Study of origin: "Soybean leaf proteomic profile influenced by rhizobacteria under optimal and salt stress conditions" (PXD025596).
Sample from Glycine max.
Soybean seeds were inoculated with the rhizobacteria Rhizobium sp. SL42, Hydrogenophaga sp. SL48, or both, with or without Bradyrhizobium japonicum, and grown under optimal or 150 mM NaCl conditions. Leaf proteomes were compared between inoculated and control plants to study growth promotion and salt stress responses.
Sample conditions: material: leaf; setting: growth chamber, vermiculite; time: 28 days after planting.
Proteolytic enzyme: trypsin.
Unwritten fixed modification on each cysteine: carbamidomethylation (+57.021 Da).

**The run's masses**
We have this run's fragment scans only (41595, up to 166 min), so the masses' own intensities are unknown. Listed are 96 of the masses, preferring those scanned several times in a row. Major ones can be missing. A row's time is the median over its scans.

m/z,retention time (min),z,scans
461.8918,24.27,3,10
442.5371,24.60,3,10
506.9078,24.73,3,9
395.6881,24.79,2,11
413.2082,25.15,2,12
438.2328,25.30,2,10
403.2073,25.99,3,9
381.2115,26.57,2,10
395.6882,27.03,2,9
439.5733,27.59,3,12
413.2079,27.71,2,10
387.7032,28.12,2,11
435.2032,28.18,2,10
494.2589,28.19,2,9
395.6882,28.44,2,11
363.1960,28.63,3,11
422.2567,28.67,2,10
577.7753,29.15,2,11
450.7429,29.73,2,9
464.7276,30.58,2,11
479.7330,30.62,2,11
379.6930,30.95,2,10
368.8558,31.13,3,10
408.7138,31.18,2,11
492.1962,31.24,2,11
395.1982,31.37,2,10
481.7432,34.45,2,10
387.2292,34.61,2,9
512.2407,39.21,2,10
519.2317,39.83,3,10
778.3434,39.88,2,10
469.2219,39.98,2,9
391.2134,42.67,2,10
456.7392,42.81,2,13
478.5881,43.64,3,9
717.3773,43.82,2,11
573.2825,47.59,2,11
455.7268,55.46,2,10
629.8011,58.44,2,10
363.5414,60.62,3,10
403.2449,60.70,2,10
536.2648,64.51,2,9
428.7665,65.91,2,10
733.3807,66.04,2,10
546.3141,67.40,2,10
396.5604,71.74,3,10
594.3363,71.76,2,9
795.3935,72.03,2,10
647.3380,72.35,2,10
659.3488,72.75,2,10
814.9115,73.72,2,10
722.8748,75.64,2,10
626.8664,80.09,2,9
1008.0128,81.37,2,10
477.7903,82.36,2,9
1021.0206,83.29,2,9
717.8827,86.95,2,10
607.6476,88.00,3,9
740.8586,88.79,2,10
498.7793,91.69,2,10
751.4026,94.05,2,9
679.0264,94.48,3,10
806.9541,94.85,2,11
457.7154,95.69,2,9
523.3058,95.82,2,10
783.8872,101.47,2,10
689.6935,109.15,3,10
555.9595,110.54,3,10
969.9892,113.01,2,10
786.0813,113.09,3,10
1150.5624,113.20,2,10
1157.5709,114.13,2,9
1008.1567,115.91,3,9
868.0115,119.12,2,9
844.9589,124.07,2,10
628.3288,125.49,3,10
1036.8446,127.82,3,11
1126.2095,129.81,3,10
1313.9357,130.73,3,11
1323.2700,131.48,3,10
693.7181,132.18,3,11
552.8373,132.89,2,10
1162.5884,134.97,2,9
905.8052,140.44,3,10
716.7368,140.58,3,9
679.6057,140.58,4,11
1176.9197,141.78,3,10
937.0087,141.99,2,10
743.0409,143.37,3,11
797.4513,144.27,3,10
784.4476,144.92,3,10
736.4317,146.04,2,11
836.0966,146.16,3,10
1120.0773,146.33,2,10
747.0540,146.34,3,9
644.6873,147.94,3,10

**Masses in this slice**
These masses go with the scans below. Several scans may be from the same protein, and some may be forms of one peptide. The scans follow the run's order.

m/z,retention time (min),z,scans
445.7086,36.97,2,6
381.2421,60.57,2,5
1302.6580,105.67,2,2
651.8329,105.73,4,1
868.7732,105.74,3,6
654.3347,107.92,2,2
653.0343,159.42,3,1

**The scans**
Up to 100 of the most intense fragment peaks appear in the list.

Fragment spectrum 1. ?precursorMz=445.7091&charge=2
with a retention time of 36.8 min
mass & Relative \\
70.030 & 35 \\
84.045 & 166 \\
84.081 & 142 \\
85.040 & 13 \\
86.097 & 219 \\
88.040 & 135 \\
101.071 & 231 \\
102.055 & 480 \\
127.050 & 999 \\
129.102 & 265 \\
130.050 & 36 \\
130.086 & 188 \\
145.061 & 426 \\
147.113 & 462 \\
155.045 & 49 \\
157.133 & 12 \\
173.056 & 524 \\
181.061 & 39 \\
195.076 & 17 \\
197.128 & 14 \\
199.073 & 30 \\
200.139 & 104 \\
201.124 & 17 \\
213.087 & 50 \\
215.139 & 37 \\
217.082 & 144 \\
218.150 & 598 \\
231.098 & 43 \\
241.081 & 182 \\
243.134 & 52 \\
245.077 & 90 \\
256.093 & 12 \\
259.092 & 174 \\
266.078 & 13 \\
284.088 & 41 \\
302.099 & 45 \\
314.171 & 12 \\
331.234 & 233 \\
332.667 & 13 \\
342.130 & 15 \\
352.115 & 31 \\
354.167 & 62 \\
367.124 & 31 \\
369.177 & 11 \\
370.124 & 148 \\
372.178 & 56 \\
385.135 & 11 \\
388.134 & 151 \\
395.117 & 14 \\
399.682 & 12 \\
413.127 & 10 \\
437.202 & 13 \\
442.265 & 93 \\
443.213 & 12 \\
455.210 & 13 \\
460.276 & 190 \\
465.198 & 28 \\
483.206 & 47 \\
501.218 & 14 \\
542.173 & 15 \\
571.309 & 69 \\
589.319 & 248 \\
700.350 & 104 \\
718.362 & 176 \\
Candidates:
* GDEEELAK	99%
From: 33 kDa subunit of oxygen evolving system of photosystem II (LOC100792252, I1MNK0)
Peak labels: {"E-H2O immonium": 84.045, "K-NH3 immonium": 84.081, "L/I immonium": 86.097, "D immonium": 88.040, "E immonium": 102.055, "y1-H2O": 129.102, "y1-NH3": 130.086, "a2": 145.061, "y1": 147.113, "b2-H2O": 155.045, "b2": 173.056, "y2-H2O": 200.139, "y2-NH3": 201.124, "int(EL-CO)": 215.139, "int(DE-CO)": 217.082, "y2": 218.150, "int(EE-CO)": 231.098, "int(EE-H2O)": 241.081, "int(EL)": 243.134, "int(DE)": 245.077, "int(EE)": 259.092, "b3-H2O": 284.088, "b3": 302.099, "int(ELA)": 314.171, "y3": 331.234, "int(EEL-H2O)": 354.167, "int(EEE-H2O)": 370.124, "int(EEL)": 372.178, "int(EEE)": 388.134, "b4-H2O": 413.127, "y4-H2O": 442.265, "int(EELA)": 443.213, "y4": 460.276, "int(EEEL)": 501.218, "b5-H2O": 542.173, "y5-H2O": 571.309, "y5": 589.319, "y6-H2O": 700.350, "y6": 718.362}

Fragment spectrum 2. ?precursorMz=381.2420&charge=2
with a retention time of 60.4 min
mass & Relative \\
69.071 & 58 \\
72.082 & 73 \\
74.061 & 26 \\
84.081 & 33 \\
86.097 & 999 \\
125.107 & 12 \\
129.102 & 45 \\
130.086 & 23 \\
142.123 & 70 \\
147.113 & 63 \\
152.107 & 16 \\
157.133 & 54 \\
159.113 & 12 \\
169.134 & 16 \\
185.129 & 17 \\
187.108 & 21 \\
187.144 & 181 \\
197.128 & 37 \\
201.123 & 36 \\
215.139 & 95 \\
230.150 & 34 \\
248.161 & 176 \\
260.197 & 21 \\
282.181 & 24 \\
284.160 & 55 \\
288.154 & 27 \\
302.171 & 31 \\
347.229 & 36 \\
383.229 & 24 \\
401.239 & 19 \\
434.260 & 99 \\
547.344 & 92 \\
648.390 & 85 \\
Candidates:
* ITLSVTK	95%
From: 33 kDa subunit of oxygen evolving system of photosystem II (LOC100792252, I1MNK0)
Peak labels: {"V immonium": 72.082, "T immonium": 74.061, "K-NH3 immonium": 84.081, "L/I immonium": 86.097, "y1-H2O": 129.102, "y1-NH3": 130.086, "y1": 147.113, "int(SV-CO)": 159.113, "int(SV)": 187.108, "a2": 187.144, "b2-H2O": 197.128, "int(LS)": 201.123, "b2": 215.139, "y2-H2O": 230.150, "y2": 248.161, "int(TLS-H2O)": 284.160, "int(SVT)": 288.154, "int(TLS)": 302.171, "y3": 347.229, "int(TLSV)": 401.239, "y4": 434.260, "y5": 547.344, "y6": 648.390}

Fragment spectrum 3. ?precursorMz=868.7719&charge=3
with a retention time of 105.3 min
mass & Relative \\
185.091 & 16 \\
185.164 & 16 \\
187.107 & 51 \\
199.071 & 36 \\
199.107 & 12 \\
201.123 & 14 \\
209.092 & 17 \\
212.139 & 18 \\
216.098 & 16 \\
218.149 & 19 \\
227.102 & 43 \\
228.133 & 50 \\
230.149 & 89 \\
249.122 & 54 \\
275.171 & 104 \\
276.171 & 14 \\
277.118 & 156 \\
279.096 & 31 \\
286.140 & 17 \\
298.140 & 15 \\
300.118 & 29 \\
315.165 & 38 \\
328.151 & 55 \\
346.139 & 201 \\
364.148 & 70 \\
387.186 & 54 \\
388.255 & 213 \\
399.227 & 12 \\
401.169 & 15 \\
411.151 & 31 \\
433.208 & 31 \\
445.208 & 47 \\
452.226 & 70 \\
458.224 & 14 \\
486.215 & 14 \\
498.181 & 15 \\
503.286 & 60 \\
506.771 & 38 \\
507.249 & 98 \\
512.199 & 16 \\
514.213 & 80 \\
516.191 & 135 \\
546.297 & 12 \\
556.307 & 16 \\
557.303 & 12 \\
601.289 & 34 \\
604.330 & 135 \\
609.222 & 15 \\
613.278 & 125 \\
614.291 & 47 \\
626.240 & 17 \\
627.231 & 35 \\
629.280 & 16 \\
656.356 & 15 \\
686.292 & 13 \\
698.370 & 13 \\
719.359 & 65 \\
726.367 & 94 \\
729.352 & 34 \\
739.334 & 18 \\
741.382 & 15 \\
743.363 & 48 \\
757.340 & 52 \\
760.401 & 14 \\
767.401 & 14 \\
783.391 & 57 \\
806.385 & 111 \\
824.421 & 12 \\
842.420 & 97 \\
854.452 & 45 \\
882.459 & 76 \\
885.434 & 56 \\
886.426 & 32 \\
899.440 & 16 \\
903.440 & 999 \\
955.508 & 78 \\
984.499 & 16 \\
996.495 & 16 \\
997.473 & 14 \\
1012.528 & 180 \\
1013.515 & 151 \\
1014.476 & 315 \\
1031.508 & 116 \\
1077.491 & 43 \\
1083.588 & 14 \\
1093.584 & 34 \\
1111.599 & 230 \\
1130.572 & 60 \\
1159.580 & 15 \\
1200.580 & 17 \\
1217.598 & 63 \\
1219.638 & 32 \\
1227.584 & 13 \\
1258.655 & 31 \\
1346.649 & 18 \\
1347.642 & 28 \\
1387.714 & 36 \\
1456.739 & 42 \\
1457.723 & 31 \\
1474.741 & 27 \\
Candidates:
* TKPETGEVIGVFESVQPSDTDLGAK	99%
From: 33 kDa subunit of oxygen evolving system of photosystem II (LOC100792252, I1MNK0)
Peak labels: {"int(PS)": 185.091, "int(SV)": 187.107, "int(PE-CO)": 199.107, "y2-NH3": 201.123, "int(PE-H2O)": 209.092, "b2-H2O": 212.139, "y2": 218.149, "int(PE)": 227.102, "int(VQ)": 228.133, "b2": 230.149, "int(FE-CO)": 249.122, "y3": 275.171, "int(FE)": 277.118, "int(GEV)": 286.140, "int(PSD)": 300.118, "int(SVQ)": 315.165, "int(PET)": 328.151, "int(FES-H2O)": 346.139, "int(FES)": 364.148, "int(TGEV)": 387.186, "y4": 388.255, "int(GEVI)": 399.227, "int(PSDT)": 401.169, "int(GVFE)": 433.208, "y9++": 452.226, "y5": 503.286, "b10++": 506.771, "y10-H2O++": 507.249, "int(PETGE)": 514.213, "int(PSDTD)": 516.191, "b11++": 556.307, "b5": 557.303, "y6": 604.330, "int(PETGEV)": 613.278, "int(PSDTDL)": 629.280, "y7": 719.359, "b14-NH3++": 729.352, "b7": 743.363, "y8": 806.385, "b8-H2O": 824.421, "b8": 842.420, "y9-H2O": 885.434, "y9-NH3": 886.426, "y9": 903.440, "b9": 955.508, "b10": 1012.528, "y10-NH3": 1014.476, "y10": 1031.508, "b11-H2O": 1093.584, "b11": 1111.599, "y11": 1130.572, "y12-NH3": 1200.580, "y12": 1217.598, "b12": 1258.655, "y13": 1346.649, "y13 13C": 1347.642, "b13": 1387.714, "b14-H2O": 1456.739, "b14-NH3": 1457.723, "b14": 1474.741}

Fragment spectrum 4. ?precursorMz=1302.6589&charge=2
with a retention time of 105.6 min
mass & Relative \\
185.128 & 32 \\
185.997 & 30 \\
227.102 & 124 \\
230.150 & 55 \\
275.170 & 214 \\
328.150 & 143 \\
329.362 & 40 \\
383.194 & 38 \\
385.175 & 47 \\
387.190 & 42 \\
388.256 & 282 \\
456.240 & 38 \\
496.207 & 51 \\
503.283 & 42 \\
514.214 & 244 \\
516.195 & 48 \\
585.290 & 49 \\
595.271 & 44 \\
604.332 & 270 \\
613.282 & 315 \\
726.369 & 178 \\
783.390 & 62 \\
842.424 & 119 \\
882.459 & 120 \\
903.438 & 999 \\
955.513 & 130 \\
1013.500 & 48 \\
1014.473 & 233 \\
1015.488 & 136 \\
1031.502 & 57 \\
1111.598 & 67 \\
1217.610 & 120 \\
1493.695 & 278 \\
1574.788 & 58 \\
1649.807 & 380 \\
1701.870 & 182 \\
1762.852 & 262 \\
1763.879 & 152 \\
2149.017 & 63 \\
Same neutral mass as scan 3, at another charge and at about the same time. The peaks in common include scan 3's b11, y3, y4, y5, y6, y9, y10 and y12.
Candidates:
* TKPETGEVIGVFESVQPSDTDLGAK	99%
From: 33 kDa subunit of oxygen evolving system of photosystem II (LOC100792252, I1MNK0)
Peak labels: {"int(PE)": 227.102, "b2": 230.150, "y3": 275.170, "int(PET)": 328.150, "int(TGEV)": 387.190, "y4": 388.256, "b4": 456.240, "y5": 503.283, "int(PETGE)": 514.214, "int(PSDTD)": 516.195, "y6": 604.332, "int(PETGEV)": 613.282, "b8": 842.424, "y9": 903.438, "b9": 955.513, "y10-H2O": 1013.500, "y10-NH3": 1014.473, "y20-H2O++": 1015.488, "y10": 1031.502, "b11": 1111.598, "y12": 1217.610, "y14": 1493.695, "y15-H2O": 1574.788, "y16": 1649.807, "b16": 1701.870}

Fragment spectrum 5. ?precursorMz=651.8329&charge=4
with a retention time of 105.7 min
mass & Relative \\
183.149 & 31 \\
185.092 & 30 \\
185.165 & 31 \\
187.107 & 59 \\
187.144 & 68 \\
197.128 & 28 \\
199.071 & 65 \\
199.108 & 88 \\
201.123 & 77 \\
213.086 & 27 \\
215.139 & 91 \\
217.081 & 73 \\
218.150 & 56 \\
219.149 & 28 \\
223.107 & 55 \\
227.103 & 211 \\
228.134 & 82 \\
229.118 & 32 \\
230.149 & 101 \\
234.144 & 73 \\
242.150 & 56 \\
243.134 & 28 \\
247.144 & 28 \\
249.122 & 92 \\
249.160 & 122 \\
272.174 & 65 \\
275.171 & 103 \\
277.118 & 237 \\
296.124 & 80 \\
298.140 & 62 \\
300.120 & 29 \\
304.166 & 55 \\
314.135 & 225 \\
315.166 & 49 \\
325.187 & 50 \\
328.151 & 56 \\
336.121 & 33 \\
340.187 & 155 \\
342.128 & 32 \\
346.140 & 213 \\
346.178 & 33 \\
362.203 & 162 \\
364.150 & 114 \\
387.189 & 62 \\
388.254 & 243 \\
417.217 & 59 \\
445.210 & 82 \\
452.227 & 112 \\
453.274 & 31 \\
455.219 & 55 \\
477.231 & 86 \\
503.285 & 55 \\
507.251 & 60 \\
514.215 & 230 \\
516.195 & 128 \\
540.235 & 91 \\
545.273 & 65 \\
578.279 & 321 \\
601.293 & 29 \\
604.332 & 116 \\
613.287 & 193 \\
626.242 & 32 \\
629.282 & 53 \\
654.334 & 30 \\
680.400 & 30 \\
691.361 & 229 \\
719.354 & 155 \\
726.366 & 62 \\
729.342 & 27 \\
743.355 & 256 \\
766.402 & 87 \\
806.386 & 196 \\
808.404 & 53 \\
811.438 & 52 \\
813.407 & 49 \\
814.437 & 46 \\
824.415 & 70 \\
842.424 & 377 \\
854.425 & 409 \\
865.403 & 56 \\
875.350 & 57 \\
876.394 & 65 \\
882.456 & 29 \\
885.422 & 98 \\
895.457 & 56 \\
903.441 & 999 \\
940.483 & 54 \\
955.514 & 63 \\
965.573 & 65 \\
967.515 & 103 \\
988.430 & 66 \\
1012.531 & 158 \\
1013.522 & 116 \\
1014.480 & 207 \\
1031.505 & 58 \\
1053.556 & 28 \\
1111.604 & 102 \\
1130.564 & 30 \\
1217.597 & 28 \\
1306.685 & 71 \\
The same neutral mass as scan 4, in a different charge state and at about the same time. Shared peaks include scan 4's b11, y3, y4, y5, y6, y9, y10 and y12.
Candidates:
* TKPETGEVIGVFESVQPSDTDLGAK	99%
From: 33 kDa subunit of oxygen evolving system of photosystem II (LOC100792252, I1MNK0)
Peak labels: {"y2-NH3": 201.123, "y2": 218.150, "b2": 230.149, "int(LGA)": 242.150, "y3": 275.171, "int(PSD)": 300.120, "int(GVF)": 304.166, "int(SVQ)": 315.166, "int(VQP)": 325.187, "int(PET)": 328.151, "int(FES-H2O)": 346.140, "int(FES)": 364.150, "int(TGEV)": 387.189, "y4": 388.254, "y9++": 452.227, "y5": 503.285, "y10-H2O++": 507.251, "int(PETGE)": 514.215, "int(PSDTD)": 516.195, "y6": 604.332, "y7": 719.354, "b7": 743.355, "y8": 806.386, "b8-H2O": 824.415, "b8": 842.424, "y9-H2O": 885.422, "y9": 903.441, "b9": 955.514, "b10": 1012.531, "y10-NH3": 1014.480, "y10": 1031.505, "b11": 1111.604, "y11": 1130.564, "y12": 1217.597}
Likely interfering peptide: DGYPTDPELIYLTDGASK (3+, m/z 652.31): y2 234.144, b3 336.121, y4 362.203, y5 477.231, y6 578.279, y7 691.361, y8 854.425, b9 988.430, y12 1306.685

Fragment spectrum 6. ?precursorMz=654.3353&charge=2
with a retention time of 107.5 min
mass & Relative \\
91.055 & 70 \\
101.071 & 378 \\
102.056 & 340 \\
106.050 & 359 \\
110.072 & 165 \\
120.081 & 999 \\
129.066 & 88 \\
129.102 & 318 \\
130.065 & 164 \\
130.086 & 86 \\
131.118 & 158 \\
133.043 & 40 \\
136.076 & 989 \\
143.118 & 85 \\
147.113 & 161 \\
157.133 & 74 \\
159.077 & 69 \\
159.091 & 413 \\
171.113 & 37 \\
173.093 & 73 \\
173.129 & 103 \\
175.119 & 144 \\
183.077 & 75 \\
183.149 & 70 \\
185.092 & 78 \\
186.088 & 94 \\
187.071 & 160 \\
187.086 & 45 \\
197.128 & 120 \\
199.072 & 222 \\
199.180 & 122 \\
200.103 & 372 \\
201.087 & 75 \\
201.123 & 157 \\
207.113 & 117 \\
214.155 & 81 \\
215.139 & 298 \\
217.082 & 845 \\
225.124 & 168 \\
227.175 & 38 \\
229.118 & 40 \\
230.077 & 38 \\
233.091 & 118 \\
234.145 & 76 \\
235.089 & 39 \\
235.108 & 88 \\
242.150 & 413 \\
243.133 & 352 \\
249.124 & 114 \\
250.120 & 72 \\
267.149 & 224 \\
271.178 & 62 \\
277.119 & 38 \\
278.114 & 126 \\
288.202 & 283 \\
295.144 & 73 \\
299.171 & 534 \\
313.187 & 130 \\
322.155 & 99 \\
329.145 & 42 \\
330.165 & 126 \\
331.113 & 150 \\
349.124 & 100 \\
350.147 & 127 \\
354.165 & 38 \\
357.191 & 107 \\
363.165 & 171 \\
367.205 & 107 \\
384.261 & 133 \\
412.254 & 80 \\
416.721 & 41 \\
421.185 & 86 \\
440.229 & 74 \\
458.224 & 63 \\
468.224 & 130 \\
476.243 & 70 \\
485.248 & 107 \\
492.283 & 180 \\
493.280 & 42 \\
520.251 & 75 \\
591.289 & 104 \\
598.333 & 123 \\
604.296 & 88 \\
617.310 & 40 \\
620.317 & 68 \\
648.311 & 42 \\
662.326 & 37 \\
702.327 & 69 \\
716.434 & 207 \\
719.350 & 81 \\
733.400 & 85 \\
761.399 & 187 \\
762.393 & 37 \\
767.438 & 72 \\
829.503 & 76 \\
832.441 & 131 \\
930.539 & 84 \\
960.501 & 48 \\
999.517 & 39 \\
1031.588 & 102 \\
Candidates:
* IQGIWYAQLES	99%
From: 33 kDa subunit of oxygen evolving system of photosystem II (LOC100792252, I1MNK0)
Peak labels: {"Q immonium": 101.071, "E immonium": 102.056, "y1": 106.050, "Y immonium": 136.076, "W immonium": 159.091, "a2": 214.155, "y2-H2O": 217.082, "b2-NH3": 225.124, "y2": 235.089, "b2": 242.150, "a3": 271.178, "b3": 299.171, "int(AQL)": 313.187, "y3-H2O": 330.165, "int(GIW)": 357.191, "int(YAQ)": 363.165, "a4": 384.261, "b4": 412.254, "int(WYA)": 421.185, "y4-H2O": 458.224, "y4": 476.243, "int(QGIW)": 485.248, "b5": 598.333, "a6": 733.400, "b6": 761.399, "b7": 832.441, "b8": 960.501}

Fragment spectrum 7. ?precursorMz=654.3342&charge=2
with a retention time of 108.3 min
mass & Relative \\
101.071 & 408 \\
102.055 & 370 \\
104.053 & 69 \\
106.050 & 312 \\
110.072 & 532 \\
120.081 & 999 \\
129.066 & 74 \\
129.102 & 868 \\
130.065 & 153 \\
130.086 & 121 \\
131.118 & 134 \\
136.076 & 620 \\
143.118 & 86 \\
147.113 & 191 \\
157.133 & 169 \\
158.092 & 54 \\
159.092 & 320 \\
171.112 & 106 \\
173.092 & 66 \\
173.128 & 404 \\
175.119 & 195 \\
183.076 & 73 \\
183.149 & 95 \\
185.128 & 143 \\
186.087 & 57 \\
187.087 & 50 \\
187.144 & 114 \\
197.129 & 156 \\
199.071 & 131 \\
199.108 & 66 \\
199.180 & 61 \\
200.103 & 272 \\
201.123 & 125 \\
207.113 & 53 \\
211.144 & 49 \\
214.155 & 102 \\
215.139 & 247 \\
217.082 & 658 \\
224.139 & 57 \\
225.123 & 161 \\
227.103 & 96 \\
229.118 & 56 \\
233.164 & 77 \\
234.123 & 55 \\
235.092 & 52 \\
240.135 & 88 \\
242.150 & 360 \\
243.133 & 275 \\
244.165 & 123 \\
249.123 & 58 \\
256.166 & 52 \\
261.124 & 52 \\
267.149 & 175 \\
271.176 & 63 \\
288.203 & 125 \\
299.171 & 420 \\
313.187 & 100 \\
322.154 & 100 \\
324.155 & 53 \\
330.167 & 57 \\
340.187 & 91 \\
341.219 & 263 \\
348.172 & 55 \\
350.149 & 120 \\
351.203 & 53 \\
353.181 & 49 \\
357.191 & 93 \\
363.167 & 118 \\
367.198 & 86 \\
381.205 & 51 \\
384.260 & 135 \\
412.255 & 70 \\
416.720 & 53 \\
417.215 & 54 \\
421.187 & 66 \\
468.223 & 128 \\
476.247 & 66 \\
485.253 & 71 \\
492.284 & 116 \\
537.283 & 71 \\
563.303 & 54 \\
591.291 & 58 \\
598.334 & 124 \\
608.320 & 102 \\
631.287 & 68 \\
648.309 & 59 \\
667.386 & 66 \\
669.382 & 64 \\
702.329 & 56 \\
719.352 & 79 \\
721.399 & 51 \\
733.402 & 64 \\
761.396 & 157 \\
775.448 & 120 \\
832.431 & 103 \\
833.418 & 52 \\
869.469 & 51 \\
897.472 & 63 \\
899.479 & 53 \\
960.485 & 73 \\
Same precursor as scan 6. Shared peaks include that scan's b3, b4, b5, b6, b7, b8, y1 and y2.
Candidates:
* IQGIWYAQLES	99%
From: 33 kDa subunit of oxygen evolving system of photosystem II (LOC100792252, I1MNK0)
Peak labels: {"Q immonium": 101.071, "E immonium": 102.055, "y1": 106.050, "Y immonium": 136.076, "W immonium": 159.092, "a2": 214.155, "y2-H2O": 217.082, "b2-H2O": 224.139, "b2-NH3": 225.123, "y2": 235.092, "b2": 242.150, "a3": 271.176, "b3": 299.171, "int(AQL)": 313.187, "y3-H2O": 330.167, "y3": 348.172, "int(GIW)": 357.191, "int(YAQ)": 363.167, "a4": 384.260, "b4": 412.255, "int(WYA)": 421.187, "int(YAQL)": 476.247, "int(QGIW)": 485.253, "b5": 598.334, "a6": 733.402, "b6": 761.396, "b7": 832.431, "b8": 960.485}

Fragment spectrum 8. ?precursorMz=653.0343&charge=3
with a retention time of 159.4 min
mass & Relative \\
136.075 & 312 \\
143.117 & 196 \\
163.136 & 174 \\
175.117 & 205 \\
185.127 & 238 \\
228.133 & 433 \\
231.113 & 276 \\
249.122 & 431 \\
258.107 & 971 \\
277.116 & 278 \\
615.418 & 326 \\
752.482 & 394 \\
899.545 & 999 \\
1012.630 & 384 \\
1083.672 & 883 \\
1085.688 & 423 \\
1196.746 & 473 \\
Candidates:
* GAEFEGAVIALFHLLITR	90%
From: Translocon Sec61/SecY plug domain-containing protein (LOC100795147, I1LST6)
Peak labels: {"y1": 175.117, "int(IA)": 185.127, "int(GAV)": 228.133, "int(EF-CO)": 249.122, "b3": 258.107, "int(EF)": 277.116, "y5": 615.418, "y6": 752.482, "y7": 899.545, "y8": 1012.630, "y9": 1083.672, "y10": 1196.746}

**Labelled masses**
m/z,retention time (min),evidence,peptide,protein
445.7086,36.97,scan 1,GDEEELAK,33 kDa subunit of oxygen evolving system of photosystem II (I1MNK0)
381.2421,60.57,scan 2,ITLSVTK,33 kDa subunit of oxygen evolving system of photosystem II (I1MNK0)
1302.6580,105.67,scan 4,TKPETGEVIGVFESVQPSDTDLGAK,33 kDa subunit of oxygen evolving system of photosystem II (I1MNK0)
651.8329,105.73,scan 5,TKPETGEVIGVFESVQPSDTDLGAK,33 kDa subunit of oxygen evolving system of photosystem II (I1MNK0)
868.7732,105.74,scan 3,TKPETGEVIGVFESVQPSDTDLGAK,33 kDa subunit of oxygen evolving system of photosystem II (I1MNK0)
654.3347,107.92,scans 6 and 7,IQGIWYAQLES,33 kDa subunit of oxygen evolving system of photosystem II (I1MNK0)
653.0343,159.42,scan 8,GAEFEGAVIALFHLLITR,Translocon Sec61/SecY plug domain-containing protein (I1LST6)

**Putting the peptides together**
- Scans 1, 2, 3, 4, 5, 6 and 7: 4 peptides of 33 kDa subunit of oxygen evolving system of photosystem II (LOC100792252, I1MNK0). These scans cover residues 263-270, 283-314 and 321-331 of its 331 residues.